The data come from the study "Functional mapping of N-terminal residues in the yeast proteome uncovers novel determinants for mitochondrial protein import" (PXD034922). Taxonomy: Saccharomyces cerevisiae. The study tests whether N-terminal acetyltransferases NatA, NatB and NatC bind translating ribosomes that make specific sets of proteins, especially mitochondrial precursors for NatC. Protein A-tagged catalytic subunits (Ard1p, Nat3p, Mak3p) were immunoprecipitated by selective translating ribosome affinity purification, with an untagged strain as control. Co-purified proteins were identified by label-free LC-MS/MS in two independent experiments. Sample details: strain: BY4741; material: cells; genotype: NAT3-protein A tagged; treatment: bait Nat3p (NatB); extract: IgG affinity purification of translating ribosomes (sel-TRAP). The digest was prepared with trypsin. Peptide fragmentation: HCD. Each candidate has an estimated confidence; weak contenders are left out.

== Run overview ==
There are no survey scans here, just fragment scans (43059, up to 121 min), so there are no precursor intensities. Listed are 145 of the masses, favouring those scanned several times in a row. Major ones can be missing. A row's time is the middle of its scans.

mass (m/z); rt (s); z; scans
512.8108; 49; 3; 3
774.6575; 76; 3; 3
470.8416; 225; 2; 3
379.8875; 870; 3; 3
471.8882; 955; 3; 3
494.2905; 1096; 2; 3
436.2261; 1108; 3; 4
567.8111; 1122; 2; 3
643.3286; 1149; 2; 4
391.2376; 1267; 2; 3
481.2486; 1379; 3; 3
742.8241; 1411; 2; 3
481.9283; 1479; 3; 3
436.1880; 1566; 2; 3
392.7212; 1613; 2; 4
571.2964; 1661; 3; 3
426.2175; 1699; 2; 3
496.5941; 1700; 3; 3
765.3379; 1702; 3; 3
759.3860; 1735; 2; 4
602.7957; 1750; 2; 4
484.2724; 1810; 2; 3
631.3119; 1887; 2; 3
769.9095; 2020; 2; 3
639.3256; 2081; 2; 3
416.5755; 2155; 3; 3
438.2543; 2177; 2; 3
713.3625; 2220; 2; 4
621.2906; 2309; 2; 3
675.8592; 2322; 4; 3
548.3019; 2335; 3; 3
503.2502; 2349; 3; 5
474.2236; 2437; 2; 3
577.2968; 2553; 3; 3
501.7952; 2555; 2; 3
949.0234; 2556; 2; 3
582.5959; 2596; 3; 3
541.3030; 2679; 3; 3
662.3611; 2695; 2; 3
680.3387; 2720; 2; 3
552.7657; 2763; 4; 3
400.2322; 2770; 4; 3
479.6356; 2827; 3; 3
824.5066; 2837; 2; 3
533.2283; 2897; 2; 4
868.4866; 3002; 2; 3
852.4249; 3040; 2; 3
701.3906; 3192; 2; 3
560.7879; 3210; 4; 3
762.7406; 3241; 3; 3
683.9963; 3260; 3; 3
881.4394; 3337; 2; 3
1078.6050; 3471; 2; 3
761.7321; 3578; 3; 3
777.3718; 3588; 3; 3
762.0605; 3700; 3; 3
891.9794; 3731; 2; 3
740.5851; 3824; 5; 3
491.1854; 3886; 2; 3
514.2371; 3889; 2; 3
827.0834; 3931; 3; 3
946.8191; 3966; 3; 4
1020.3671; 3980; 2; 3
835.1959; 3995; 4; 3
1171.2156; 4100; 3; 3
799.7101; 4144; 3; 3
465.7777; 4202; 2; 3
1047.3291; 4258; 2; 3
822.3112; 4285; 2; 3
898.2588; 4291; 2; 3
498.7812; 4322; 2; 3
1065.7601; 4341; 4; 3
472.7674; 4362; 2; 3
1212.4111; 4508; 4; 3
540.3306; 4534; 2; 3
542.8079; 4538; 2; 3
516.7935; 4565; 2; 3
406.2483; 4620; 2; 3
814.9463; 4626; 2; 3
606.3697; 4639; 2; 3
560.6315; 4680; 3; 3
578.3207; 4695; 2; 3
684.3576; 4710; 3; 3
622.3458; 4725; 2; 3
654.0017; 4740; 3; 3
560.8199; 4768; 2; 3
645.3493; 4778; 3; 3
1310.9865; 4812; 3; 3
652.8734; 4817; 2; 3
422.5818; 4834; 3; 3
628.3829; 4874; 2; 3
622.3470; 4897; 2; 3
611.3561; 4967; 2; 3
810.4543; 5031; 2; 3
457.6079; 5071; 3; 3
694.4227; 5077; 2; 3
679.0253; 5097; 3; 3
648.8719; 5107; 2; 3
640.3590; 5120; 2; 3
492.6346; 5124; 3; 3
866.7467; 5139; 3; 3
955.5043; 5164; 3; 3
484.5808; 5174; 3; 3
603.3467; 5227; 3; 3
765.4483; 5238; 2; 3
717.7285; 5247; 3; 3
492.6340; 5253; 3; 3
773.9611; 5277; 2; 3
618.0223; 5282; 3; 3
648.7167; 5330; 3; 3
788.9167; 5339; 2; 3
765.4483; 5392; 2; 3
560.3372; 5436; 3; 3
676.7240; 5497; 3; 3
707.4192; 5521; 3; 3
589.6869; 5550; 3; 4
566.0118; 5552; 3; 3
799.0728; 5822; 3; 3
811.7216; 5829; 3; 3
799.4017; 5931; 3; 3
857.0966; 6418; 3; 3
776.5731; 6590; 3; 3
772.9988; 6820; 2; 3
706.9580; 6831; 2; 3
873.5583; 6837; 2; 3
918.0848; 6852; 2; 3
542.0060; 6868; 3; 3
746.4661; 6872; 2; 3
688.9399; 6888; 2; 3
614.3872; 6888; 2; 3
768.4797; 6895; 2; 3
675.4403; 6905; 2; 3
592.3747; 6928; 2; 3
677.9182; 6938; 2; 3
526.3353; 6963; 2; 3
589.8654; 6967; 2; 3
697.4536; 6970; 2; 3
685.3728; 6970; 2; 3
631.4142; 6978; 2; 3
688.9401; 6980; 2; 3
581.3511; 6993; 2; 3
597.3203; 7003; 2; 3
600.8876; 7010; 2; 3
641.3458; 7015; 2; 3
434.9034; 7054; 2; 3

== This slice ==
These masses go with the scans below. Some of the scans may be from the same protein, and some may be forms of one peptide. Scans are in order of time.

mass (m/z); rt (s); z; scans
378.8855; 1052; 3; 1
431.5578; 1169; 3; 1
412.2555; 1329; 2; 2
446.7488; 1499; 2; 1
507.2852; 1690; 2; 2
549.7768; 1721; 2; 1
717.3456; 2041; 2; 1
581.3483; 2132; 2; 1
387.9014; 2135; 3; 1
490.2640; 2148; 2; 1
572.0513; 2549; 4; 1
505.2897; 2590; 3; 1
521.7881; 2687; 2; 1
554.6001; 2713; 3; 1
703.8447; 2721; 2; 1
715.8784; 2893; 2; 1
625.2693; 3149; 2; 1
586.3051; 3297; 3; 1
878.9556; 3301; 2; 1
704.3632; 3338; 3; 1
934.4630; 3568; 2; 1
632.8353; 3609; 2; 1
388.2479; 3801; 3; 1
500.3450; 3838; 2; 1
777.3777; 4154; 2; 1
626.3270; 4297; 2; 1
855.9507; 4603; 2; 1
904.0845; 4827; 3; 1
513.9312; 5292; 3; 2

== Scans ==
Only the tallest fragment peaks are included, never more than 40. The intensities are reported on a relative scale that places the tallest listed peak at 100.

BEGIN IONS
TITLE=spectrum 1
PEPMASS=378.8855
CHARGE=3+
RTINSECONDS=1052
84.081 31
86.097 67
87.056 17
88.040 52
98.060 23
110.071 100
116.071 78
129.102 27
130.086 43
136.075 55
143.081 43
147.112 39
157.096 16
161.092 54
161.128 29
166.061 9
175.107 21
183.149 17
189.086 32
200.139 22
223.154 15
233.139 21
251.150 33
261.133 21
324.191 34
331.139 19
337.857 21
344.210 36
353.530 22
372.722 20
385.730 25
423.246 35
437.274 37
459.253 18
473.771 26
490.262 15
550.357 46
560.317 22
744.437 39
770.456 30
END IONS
Proposed peptide: NIHPIYHIK, probability 90%
Source protein: KRR1 small subunit processome component (KRR1, P25586)
Peak assignments: 84.081 K-NH3 immonium | 86.097 L/I immonium | 87.056 a1 | 110.071 H immonium | 129.102 y1-H2O | 130.086 y1-NH3 | 136.075 Y immonium | 147.112 y1 | 200.139 a2 | 385.730 y6++ | 560.317 y4 | 770.456 y6

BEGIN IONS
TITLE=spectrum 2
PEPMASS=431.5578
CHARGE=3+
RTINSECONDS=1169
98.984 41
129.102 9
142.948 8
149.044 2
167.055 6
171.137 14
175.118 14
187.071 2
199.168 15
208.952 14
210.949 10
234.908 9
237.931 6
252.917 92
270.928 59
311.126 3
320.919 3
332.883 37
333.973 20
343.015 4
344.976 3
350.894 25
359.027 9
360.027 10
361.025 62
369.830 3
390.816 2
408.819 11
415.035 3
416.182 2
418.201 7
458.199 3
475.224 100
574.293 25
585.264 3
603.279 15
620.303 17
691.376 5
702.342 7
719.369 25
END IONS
Proposed peptide: KFTENVVGGGER, probability 90%
Source protein: Serine/arginine (SR)-type shuttling mRNA binding protein HRB1 (HRB1, P38922)
Peak assignments: 175.118 y1 | 418.201 y4 | 458.199 y5-NH3 | 475.224 y5 | 574.293 y6 | 603.279 b5-NH3 | 620.303 b5 | 691.376 a6 | 702.342 b6-NH3 | 719.369 b6

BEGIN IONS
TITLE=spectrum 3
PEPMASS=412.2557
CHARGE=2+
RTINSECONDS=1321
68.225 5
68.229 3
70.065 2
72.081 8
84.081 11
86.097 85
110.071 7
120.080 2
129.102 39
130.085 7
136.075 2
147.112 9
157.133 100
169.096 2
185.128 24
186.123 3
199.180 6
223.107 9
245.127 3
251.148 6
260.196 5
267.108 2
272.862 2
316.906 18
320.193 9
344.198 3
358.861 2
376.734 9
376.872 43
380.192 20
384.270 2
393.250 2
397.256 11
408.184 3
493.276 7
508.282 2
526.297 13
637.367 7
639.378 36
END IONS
Proposed peptide: ALLEHLK, probability 99%
Source protein: Nucleolar protein 9 (NOP9, P47077)
Peak assignments: 84.081 K-NH3 immonium | 86.097 L/I immonium | 110.071 H immonium | 129.102 y1-H2O | 130.085 y1-NH3 | 147.112 y1 | 157.133 a2 | 185.128 b2 | 251.148 HL internal | 260.196 y2 | 267.108 EH internal | 320.193 y5++ | 376.734 y6++ | 380.192 LEH internal | 397.256 y3 | 493.276 LLEH internal | 508.282 y4-H2O | 526.297 y4 | 639.378 y5

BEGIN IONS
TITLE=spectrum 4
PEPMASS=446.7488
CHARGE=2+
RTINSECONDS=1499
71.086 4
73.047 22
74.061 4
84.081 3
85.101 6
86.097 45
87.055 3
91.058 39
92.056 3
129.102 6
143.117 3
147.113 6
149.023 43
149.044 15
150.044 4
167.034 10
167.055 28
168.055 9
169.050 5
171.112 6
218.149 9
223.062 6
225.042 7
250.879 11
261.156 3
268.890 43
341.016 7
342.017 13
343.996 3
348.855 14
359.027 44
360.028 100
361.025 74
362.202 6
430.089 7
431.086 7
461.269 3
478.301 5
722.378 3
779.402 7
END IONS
Proposed peptide: IGNFVTNK, probability 90%
Source protein: KRR1 small subunit processome component (KRR1, P25586)
Peak assignments: 74.061 T immonium | 84.081 K-NH3 immonium | 86.097 L/I immonium | 87.055 N immonium | 129.102 y1-H2O | 143.117 a2 | 147.113 y1 | 171.112 b2 | 261.156 y2 | 362.202 y3 | 461.269 y4 | 722.378 y6 | 779.402 y7

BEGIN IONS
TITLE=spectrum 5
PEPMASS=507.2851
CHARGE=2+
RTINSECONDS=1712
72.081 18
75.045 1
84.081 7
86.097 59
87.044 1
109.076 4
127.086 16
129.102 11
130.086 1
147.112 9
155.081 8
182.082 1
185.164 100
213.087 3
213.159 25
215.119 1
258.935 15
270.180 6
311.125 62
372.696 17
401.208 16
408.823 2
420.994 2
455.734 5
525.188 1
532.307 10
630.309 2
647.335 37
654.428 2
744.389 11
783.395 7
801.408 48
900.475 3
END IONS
Proposed peptide: LVGPN(deam)GNTLK, probability 98%
Source protein: KRR1 small subunit processome component (KRR1, P25586)
Peak assignments: 72.081 V immonium | 84.081 K-NH3 immonium | 86.097 L/I immonium | 127.086 GP-CO internal | 129.102 y1-H2O | 130.086 y1-NH3 | 147.112 y1 | 155.081 GP internal | 185.164 a2 | 213.087 PN(deam) internal | 213.159 b2 | 270.180 b3 | 372.696 y7++ | 401.208 y8++ | 532.307 y5 | 630.309 y6-NH3 | 647.335 y6 | 744.389 y7 | 783.395 y8-H2O | 801.408 y8 | 900.475 y9

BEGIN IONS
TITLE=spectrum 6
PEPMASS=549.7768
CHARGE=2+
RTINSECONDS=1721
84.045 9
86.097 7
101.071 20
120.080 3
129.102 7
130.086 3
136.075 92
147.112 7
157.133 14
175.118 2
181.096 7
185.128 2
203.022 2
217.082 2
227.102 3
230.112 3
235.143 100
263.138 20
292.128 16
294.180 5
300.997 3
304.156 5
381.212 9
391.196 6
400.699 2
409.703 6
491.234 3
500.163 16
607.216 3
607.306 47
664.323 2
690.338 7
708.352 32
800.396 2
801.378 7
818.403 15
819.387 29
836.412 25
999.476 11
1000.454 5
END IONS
Proposed peptide: VYQTPESFK, probability 99%
Source protein: Nucleolar protein 9 (NOP9, P47077)
Peak assignments: 84.045 E-H2O immonium | 101.071 Q immonium | 120.080 F immonium | 129.102 y1-H2O | 130.086 y1-NH3 | 136.075 Y immonium | 147.112 y1 | 217.082 ES internal | 227.102 PE internal | 230.112 QT internal | 235.143 a2 | 263.138 b2 | 292.128 YQ internal | 294.180 y2 | 304.156 y5++ | 381.212 y3 | 391.196 b3 | 409.703 y7-H2O++ | 491.234 y8-H2O++ | 607.306 y5 | 690.338 y6-H2O | 708.352 y6 | 818.403 y7-H2O | 819.387 y7-NH3 | 836.412 y7 | 999.476 y8

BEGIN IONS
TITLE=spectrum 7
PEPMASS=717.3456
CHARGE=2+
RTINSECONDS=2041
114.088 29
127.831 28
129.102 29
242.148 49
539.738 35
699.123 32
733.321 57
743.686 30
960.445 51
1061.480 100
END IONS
Proposed peptide: AGLMTGGISGDANNR, probability 90%
Source protein: Structural maintenance of chromosomes protein 1 (SMC1, P32908)
Peak assignments: 242.148 b3 | 733.321 y7 | 960.445 b11 | 1061.480 y11

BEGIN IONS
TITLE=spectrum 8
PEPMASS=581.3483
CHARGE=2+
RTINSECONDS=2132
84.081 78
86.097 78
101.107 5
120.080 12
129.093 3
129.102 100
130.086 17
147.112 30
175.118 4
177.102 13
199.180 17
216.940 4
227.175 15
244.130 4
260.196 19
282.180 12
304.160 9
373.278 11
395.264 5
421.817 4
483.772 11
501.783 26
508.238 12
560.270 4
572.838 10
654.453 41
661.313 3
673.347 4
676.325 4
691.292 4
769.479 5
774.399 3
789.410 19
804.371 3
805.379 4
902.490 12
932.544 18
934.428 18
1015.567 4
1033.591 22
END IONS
Proposed peptide: KTYDPAIILK, probability 99%
Source protein: KRR1 small subunit processome component (KRR1, P25586)
Peak assignments: 84.081 K-NH3 immonium | 86.097 L/I immonium | 101.107 a1 | 129.102 y1-H2O | 130.086 y1-NH3 | 147.112 y1 | 199.180 II-CO internal | 227.175 II internal | 260.196 y2 | 282.180 PAI internal | 373.278 y3 | 395.264 PAII internal | 508.238 b4 | 572.838 parent-NH3++ | 654.453 y6 | 676.325 b6 | 769.479 y7 | 789.410 b7 | 902.490 b8 | 932.544 y8 | 1015.567 b9 | 1033.591 y9

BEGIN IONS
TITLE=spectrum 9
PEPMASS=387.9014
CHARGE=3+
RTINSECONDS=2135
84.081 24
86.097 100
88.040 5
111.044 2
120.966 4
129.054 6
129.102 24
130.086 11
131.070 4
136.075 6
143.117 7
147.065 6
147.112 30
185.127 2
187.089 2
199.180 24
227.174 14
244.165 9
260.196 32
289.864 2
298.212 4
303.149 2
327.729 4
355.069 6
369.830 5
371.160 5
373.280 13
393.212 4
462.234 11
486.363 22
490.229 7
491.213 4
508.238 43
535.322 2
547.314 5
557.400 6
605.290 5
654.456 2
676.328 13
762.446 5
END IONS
Same neutral mass as scan 8, at another charge and at about the same time. Shared peaks include that scan's b4, b6, y1, y2, y3 and y6.
Proposed peptide: KTYDPAIILK, probability 99%
Source protein: KRR1 small subunit processome component (KRR1, P25586)
Peak assignments: 84.081 K-NH3 immonium | 86.097 L/I immonium | 88.040 D immonium | 129.102 y1-H2O | 130.086 y1-NH3 | 136.075 Y immonium | 147.112 y1 | 185.127 AI internal | 199.180 II-CO internal | 227.174 II internal | 260.196 y2 | 298.212 AII internal | 303.149 b5++ | 327.729 y6++ | 373.280 y3 | 393.212 b3 | 486.363 y4 | 490.229 b4-H2O | 491.213 b4-NH3 | 508.238 b4 | 557.400 y5 | 605.290 b5 | 654.456 y6 | 676.328 b6

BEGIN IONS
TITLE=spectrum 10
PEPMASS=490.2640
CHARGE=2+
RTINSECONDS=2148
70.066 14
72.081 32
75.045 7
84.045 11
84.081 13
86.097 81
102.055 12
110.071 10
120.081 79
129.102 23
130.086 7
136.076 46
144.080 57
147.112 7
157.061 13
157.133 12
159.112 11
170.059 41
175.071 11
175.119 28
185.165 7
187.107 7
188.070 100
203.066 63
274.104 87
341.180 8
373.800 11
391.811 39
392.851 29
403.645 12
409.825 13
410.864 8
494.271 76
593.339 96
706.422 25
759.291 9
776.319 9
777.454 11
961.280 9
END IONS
Proposed peptide: SDALVGVYR, probability 99%
Source protein: Structural maintenance of chromosomes protein 1 (SMC1, P32908)
Peak assignments: 72.081 V immonium | 86.097 L/I immonium | 136.076 Y immonium | 175.071 a2 | 175.119 y1 | 203.066 b2 | 274.104 b3 | 494.271 y4 | 593.339 y5 | 706.422 y6 | 777.454 y7

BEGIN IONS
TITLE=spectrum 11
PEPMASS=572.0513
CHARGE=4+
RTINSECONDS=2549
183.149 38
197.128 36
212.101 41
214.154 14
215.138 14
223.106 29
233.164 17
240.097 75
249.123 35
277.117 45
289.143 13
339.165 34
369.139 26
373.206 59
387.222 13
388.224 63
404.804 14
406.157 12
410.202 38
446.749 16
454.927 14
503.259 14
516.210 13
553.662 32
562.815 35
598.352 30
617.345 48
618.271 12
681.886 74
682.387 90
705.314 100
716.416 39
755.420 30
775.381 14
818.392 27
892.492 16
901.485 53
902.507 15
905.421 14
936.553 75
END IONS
Proposed peptide: EQEFEIFPNSKPLQPKPEK, probability 90%
Source protein: Nucleolar protein 9 (NOP9, P47077)
Peak assignments: 240.097 b2-H2O | 369.139 b3-H2O | 373.206 y3 | 406.157 EFE internal | 454.927 y12+++ | 516.210 b4-H2O | 598.352 y5 | 681.886 y12++ | 682.387 y12++ M+1 | 755.420 y13++ | 936.553 y8

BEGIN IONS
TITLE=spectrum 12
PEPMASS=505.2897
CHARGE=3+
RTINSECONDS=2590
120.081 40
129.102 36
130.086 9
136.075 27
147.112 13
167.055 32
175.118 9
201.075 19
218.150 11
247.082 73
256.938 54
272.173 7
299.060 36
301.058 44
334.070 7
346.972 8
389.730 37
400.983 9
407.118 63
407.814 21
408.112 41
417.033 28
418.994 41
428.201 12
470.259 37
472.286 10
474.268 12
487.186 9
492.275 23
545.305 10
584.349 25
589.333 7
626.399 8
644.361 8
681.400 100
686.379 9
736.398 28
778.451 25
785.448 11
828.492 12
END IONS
Proposed peptide: KVYTPFPPAQLPR, probability 99%
Source protein: KRR1 small subunit processome component (KRR1, P25586)
Peak assignments: 120.081 F immonium | 136.075 Y immonium | 175.118 y1 | 272.173 y2 | 389.730 y7++ | 474.268 b4-H2O | 492.275 b4 | 584.349 y5 | 589.333 b5 | 681.400 y6 | 736.398 b6 | 778.451 y7

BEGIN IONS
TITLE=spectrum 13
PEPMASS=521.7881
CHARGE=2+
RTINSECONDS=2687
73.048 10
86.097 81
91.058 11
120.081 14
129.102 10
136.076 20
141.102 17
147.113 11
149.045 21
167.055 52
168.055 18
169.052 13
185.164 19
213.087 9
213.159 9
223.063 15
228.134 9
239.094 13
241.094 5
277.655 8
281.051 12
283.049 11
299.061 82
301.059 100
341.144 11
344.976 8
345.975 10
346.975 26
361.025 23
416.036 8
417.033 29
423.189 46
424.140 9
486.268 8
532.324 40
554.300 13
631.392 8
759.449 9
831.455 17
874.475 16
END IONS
Proposed peptide: APDQVPLFR, probability 99%
Source protein: Coronin-like protein (CRN1, Q06440)
Peak assignments: 86.097 L/I immonium | 120.081 F immonium | 141.102 a2 | 341.144 PDQ internal | 486.268 y8++ | 532.324 y4 | 631.392 y5 | 759.449 y6 | 874.475 y7

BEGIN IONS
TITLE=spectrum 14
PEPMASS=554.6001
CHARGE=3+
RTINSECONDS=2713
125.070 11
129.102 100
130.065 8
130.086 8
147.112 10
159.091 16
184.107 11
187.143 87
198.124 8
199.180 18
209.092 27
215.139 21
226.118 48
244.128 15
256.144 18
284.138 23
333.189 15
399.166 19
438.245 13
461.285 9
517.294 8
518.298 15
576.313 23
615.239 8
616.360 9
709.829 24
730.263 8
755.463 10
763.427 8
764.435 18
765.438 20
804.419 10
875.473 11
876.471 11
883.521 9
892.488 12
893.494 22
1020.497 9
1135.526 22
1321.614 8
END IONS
Proposed peptide: DKPWDTDDIDKWK, probability 99%
Source protein: KRR1 small subunit processome component (KRR1, P25586)
Peak assignments: 129.102 y1-H2O | 130.086 y1-NH3 | 147.112 y1 | 159.091 W immonium | 226.118 b2-H2O | 244.128 b2 | 333.189 y2 | 399.166 PWD internal | 461.285 y3 | 576.313 y4 | 615.239 PWDTD internal | 709.829 y11++ | 730.263 PWDTDD internal | 804.419 y6 | 1020.497 y8 | 1135.526 y9

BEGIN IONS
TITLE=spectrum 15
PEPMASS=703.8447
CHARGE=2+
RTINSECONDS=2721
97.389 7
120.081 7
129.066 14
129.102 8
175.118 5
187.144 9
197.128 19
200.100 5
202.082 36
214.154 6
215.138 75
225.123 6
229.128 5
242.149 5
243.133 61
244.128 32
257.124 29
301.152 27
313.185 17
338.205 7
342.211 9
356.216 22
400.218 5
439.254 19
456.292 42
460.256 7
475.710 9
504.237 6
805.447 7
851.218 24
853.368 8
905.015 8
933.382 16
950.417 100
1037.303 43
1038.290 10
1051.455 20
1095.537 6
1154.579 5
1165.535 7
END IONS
Proposed peptide: ELLTPSFDNNEK, probability 90%
Source protein: Nucleolar protein 9 (NOP9, P47077)
Peak assignments: 120.081 F immonium | 129.102 y1-H2O | 215.138 a2 | 225.123 b2-H2O | 243.133 b2 | 338.205 b3-H2O | 356.216 b3 | 439.254 b4-H2O | 475.710 y8++ | 504.237 y4 | 853.368 y7 | 933.382 y8-NH3 | 950.417 y8 | 1051.455 y9

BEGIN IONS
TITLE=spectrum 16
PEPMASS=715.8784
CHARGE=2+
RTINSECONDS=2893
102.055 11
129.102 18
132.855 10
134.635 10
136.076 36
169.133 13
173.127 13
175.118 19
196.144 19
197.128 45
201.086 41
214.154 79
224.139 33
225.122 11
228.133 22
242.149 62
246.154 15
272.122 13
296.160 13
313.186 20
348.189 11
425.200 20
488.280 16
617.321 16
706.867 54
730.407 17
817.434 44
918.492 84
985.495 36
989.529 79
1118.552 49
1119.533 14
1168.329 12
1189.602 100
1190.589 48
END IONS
Proposed peptide: QLAEATSLEEIAR, probability 99%
Source protein: U2 small nuclear ribonucleoprotein A' (LEA1, Q08963)
Peak assignments: 102.055 E immonium | 175.118 y1 | 201.086 AE internal | 214.154 a2 | 224.139 b2-H2O | 225.122 b2-NH3 | 242.149 b2 | 246.154 y2 | 272.122 AEA internal | 296.160 b3-NH3 | 313.186 b3 | 425.200 b4-NH3 | 488.280 y4 | 617.321 y5 | 706.867 parent-H2O++ | 730.407 y6 | 817.434 y7 | 918.492 y8 | 989.529 y9 | 1118.552 y10 | 1189.602 y11

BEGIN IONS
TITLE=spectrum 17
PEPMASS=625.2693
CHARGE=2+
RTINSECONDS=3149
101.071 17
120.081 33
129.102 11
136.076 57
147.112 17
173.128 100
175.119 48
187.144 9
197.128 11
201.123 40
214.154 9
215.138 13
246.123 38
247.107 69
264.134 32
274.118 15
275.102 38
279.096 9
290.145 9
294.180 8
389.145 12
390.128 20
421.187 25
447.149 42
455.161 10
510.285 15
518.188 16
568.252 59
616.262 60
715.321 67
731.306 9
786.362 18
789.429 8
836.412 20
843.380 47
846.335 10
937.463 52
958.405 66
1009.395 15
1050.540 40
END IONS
Proposed peptide: QYDGAFFMDR, probability 99%
Source protein: Serine/arginine (SR)-type shuttling mRNA binding protein HRB1 (HRB1, P38922)
Peak assignments: 101.071 a1 | 120.081 F immonium | 136.076 Y immonium | 175.119 y1 | 264.134 a2 | 274.118 b2-H2O | 275.102 b2-NH3 | 279.096 YD internal | 290.145 y2 | 389.145 b3-H2O | 390.128 b3-NH3 | 421.187 y3 | 447.149 b4-NH3 | 518.188 b5-NH3 | 568.252 y4 | 616.262 parent-H2O++ | 715.321 y5 | 786.362 y6 | 843.380 y7 | 958.405 y8

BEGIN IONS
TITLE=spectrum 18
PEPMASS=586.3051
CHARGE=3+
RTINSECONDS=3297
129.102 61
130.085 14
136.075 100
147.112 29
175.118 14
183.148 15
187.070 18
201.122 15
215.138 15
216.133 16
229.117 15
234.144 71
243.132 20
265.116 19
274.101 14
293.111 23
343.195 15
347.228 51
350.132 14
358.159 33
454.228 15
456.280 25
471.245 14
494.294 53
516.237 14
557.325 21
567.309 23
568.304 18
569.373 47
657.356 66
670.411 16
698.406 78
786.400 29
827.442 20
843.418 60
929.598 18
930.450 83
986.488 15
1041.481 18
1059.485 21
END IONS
Proposed peptide: KVDLEIESGEYFLSK, probability 99%
Source protein: KRR1 small subunit processome component (KRR1, P25586)
Peak assignments: 129.102 y1-H2O | 130.085 y1-NH3 | 136.075 Y immonium | 147.112 y1 | 187.070 GE internal | 201.122 LS internal | 215.138 LE-CO internal | 216.133 y2-H2O | 229.117 DL internal | 234.144 y2 | 243.132 LE internal | 265.116 EY-CO internal | 274.101 ESG internal | 293.111 EY internal | 343.195 b3 | 347.228 y3 | 350.132 GEY internal | 358.159 DLE internal | 456.280 b4 | 471.245 DLEI internal | 494.294 y4 | 567.309 b5-H2O | 657.356 y5 | 670.411 a6 | 698.406 b6 | 786.400 y6 | 827.442 b7 | 843.418 y7 | 930.450 y8 | 1041.481 y9-H2O | 1059.485 y9

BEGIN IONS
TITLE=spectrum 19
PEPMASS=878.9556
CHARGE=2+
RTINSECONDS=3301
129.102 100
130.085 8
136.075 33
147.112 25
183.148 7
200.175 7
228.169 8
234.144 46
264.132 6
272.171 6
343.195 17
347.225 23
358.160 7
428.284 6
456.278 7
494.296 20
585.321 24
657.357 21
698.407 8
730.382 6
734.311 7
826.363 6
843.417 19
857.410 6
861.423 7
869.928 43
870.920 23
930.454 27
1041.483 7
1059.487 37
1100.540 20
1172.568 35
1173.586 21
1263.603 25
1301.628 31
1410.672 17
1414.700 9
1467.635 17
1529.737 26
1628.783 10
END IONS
Same neutral mass as scan 18, at another charge and at about the same time. Recurring here: that scan's y1, y2, y3, y4, y5, y7, y8 and y9.
Proposed peptide: KVDLEIESGEYFLSK, probability 99%
Source protein: KRR1 small subunit processome component (KRR1, P25586)
Peak assignments: 129.102 y1-H2O | 130.085 y1-NH3 | 136.075 Y immonium | 147.112 y1 | 200.175 a2 | 228.169 b2 | 234.144 y2 | 343.195 b3 | 347.225 y3 | 358.160 DLE internal | 428.284 a4 | 456.278 b4 | 494.296 y4 | 585.321 b5 | 657.357 y5 | 698.407 b6 | 843.417 y7 | 930.454 y8 | 1041.483 y9-H2O | 1059.487 y9 | 1100.540 b10 | 1172.568 y10 | 1263.603 b11 | 1301.628 y11 | 1410.672 b12 | 1414.700 y12 | 1529.737 y13 | 1628.783 y14

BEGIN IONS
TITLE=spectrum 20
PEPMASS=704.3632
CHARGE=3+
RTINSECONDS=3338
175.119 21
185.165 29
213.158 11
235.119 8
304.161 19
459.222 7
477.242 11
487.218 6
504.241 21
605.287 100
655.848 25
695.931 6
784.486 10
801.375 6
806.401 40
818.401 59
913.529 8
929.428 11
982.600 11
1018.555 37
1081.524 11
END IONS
Proposed peptide: LVPHLETLDFQNVTAEER, probability 90%
Source protein: U2 small nuclear ribonucleoprotein A' (LEA1, Q08963)
Peak assignments: 175.119 y1 | 185.165 a2 | 213.158 b2 | 235.119 PH internal | 304.161 y2 | 477.242 PHLE internal | 487.218 y4-NH3 | 504.241 y4 | 605.287 y5 | 801.375 y7-NH3 | 818.401 y7 | 929.428 y8-NH3 | 1018.555 b9

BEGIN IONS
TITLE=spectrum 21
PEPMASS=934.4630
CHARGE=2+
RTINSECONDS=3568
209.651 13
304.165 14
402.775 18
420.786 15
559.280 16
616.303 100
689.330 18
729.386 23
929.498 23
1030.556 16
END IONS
Proposed peptide: VGFGESNFTSIIGPNGSGK, probability 90%
Source protein: Structural maintenance of chromosomes protein 1 (SMC1, P32908)
Peak assignments: 304.165 b3 | 559.280 y6 | 616.303 y7 | 729.386 y8 | 929.498 y10 | 1030.556 y11

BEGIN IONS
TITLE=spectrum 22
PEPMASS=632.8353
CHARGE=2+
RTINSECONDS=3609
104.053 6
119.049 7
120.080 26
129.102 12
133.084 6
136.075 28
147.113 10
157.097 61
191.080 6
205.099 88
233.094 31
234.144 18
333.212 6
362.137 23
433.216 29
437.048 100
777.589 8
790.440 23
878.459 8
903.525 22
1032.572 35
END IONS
Proposed peptide: TMEIMNLVVSK, probability 99%
Source protein: U2 small nuclear ribonucleoprotein A' (LEA1, Q08963)
Peak assignments: 104.053 M immonium | 129.102 y1-H2O | 147.113 y1 | 205.099 a2 | 233.094 b2 | 234.144 y2 | 333.212 y3 | 362.137 b3 | 790.440 y7 | 903.525 y8 | 1032.572 y9

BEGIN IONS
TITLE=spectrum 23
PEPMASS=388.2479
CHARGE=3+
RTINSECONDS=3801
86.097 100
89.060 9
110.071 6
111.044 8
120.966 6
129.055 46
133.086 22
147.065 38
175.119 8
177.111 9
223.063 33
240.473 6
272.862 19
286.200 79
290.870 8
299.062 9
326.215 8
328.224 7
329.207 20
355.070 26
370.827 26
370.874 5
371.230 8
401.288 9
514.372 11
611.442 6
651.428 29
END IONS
Proposed peptide: LGDILHIILR, probability 90%
Source protein: Y' element ATP-dependent helicase YJL225C (YJL225C, P40889) (or a close relative)
Peak assignments: 86.097 L/I immonium | 110.071 H immonium | 175.119 y1 | 326.215 y5++ | 401.288 y3 | 514.372 y4 | 651.428 y5

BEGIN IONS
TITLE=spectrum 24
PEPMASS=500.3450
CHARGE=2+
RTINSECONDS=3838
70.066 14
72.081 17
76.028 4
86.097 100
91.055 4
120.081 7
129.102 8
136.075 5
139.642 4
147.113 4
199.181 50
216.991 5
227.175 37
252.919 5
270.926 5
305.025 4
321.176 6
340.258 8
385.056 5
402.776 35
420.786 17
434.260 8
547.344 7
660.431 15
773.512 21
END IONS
Proposed peptide: LLILILSSK, probability 99%
Source protein: Nucleolar protein 9 (NOP9, P47077)
Peak assignments: 86.097 L/I immonium | 129.102 y1-H2O | 147.113 y1 | 199.181 a2 | 227.175 b2 | 321.176 y3 | 340.258 b3 | 434.260 y4 | 547.344 y5 | 660.431 y6 | 773.512 y7

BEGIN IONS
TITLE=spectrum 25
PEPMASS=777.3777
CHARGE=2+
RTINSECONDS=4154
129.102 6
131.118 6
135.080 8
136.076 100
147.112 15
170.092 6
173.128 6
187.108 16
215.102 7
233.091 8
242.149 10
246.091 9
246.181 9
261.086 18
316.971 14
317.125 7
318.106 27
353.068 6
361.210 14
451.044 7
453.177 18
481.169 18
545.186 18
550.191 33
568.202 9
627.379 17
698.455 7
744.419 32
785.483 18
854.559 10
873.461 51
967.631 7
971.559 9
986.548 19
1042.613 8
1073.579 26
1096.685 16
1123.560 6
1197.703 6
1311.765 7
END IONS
Proposed peptide: YN(-nh3)GYSIEGNVLDVK, probability 70% / other, probability 30%
Source protein: Serine/arginine (SR)-type shuttling mRNA binding protein HRB1 (HRB1, P38922), if the peptide is right
Peak assignments: 129.102 y1-H2O | 136.076 Y immonium | 147.112 y1 | 187.108 DV-CO internal | 215.102 DV internal | 233.091 a2 | 246.181 y2 | 261.086 b2 | 318.106 b3 | 361.210 y3 | 453.177 a4 | 481.169 b4 | 550.191 b5-H2O | 568.202 b5 | 744.419 y7 | 873.461 y8 | 986.548 y9 | 1073.579 y10

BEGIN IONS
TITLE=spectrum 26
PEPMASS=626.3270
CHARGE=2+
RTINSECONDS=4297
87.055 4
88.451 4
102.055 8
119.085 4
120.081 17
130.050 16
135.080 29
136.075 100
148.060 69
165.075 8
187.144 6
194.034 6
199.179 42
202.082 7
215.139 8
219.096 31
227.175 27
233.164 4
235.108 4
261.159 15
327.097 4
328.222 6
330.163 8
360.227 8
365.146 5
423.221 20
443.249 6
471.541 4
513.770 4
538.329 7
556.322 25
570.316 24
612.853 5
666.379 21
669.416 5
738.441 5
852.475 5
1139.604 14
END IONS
Proposed peptide: IITLDLSNYAE, probability 99%
Source protein: Structural maintenance of chromosomes protein 1 (SMC1, P32908)
Peak assignments: 87.055 N immonium | 102.055 E immonium | 130.050 y1-H2O | 136.075 Y immonium | 148.060 y1 | 187.144 IT-CO internal | 199.179 a2 | 202.082 SN internal | 215.139 IT internal | 219.096 y2 | 227.175 b2 | 235.108 YA internal | 328.222 b3 | 330.163 TLD internal | 365.146 SNY internal | 443.249 ITLD internal | 669.416 b6 | 738.441 b7-H2O | 852.475 b8-H2O

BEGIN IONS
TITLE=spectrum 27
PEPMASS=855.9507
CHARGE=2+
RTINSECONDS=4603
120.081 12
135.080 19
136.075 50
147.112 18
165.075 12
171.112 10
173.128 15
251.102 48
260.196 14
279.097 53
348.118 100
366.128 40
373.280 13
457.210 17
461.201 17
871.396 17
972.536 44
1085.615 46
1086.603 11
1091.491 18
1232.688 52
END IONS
Proposed peptide: DYSIFLENENILIK, probability 99%
Source protein: Structural maintenance of chromosomes protein 1 (SMC1, P32908)
Peak assignments: 120.081 F immonium | 136.075 Y immonium | 147.112 y1 | 251.102 a2 | 260.196 y2 | 279.097 b2 | 348.118 b3-H2O | 366.128 b3 | 373.280 y3 | 461.201 b4-H2O | 972.536 y8 | 1085.615 y9 | 1232.688 y10

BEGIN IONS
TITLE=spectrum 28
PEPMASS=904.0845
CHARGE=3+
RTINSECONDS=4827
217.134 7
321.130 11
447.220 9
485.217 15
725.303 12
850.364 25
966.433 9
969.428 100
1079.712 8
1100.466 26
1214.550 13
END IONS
Proposed peptide: GDLGGFYTVDQSSGILMPFYDEGNK, probability 60% / other, probability 40%
Source protein: Coronin-like protein (CRN1, Q06440), if the peptide is right
Peak assignments: 447.220 y4 | 485.217 y8++ | 725.303 y6 | 969.428 y8 | 1100.466 y9

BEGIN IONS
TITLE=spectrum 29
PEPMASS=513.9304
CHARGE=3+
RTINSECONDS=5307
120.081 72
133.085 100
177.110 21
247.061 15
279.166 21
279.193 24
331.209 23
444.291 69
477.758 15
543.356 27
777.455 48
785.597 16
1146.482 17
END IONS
Proposed peptide: SNMMDAISFVLGVR, probability 90%
Source protein: Structural maintenance of chromosomes protein 1 (SMC1, P32908)
Peak assignments: 120.081 F immonium | 331.209 y3 | 444.291 y4 | 543.356 y5 | 777.455 y7

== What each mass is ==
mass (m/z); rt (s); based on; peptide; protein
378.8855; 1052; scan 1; NIHPIYHIK; KRR1
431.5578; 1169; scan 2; KFTENVVGGGER; HRB1
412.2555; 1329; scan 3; ALLEHLK; NOP9
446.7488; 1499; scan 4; IGNFVTNK; KRR1
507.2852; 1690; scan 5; LVGPN(deam)GNTLK; KRR1
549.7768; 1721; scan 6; VYQTPESFK; NOP9
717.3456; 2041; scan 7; AGLMTGGISGDANNR; SMC1
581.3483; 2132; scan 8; KTYDPAIILK; KRR1
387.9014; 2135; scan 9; KTYDPAIILK; KRR1
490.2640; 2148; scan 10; SDALVGVYR; SMC1
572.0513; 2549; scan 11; EQEFEIFPNSKPLQPKPEK; NOP9
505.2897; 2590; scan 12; KVYTPFPPAQLPR; KRR1
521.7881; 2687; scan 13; APDQVPLFR; CRN1
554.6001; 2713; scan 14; DKPWDTDDIDKWK; KRR1
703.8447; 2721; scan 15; ELLTPSFDNNEK; NOP9
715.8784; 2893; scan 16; QLAEATSLEEIAR; LEA1
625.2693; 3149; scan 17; QYDGAFFMDR; HRB1
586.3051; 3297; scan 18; KVDLEIESGEYFLSK; KRR1
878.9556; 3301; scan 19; KVDLEIESGEYFLSK; KRR1
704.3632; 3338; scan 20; LVPHLETLDFQNVTAEER; LEA1
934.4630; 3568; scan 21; VGFGESNFTSIIGPNGSGK; SMC1
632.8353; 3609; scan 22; TMEIMNLVVSK; LEA1
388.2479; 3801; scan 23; LGDILHIILR; YJL225C (or a close relative)
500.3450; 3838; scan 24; LLILILSSK; NOP9
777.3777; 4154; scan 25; YN(-nh3)GYSIEGNVLDVK (uncertain); HRB1, if the peptide is right
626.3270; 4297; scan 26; IITLDLSNYAE; SMC1
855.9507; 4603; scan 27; DYSIFLENENILIK; SMC1
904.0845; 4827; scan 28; GDLGGFYTVDQSSGILMPFYDEGNK (uncertain); CRN1, if the peptide is right
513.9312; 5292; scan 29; SNMMDAISFVLGVR; SMC1

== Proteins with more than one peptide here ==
- Scans 1, 4, 5, 8, 9, 12, 14, 18 and 19: 7 peptides of KRR1 small subunit processome component (KRR1, P25586). These scans cover residues 8-20, 87-96, 128-135, 145-154, 193-201 and 246-273 of its 316 residues.
- Scans 2 and 17: 2 peptides of Serine/arginine (SR)-type shuttling mRNA binding protein HRB1 (HRB1, P38922). These scans cover residues 219-228 and 363-374 of its 454 residues. Scan 25 may belong here too.
- Scans 3, 6, 11, 15 and 24: 5 peptides of Nucleolar protein 9 (NOP9, P47077). These scans cover residues 160-171, 208-216, 251-259, 392-398 and 627-645 of its 666 residues.
- Scans 7, 10, 21, 26, 27 and 29: 6 peptides of Structural maintenance of chromosomes protein 1 (SMC1, P32908). These scans cover residues 21-53, 130-143, 662-676, 1198-1206 and 1215-1225 of its 1225 residues.
- Scans 16, 20 and 22: 3 peptides of U2 small nuclear ribonucleoprotein A' (LEA1, Q08963). These scans cover residues 147-164, 195-205 and 217-229 of its 238 residues.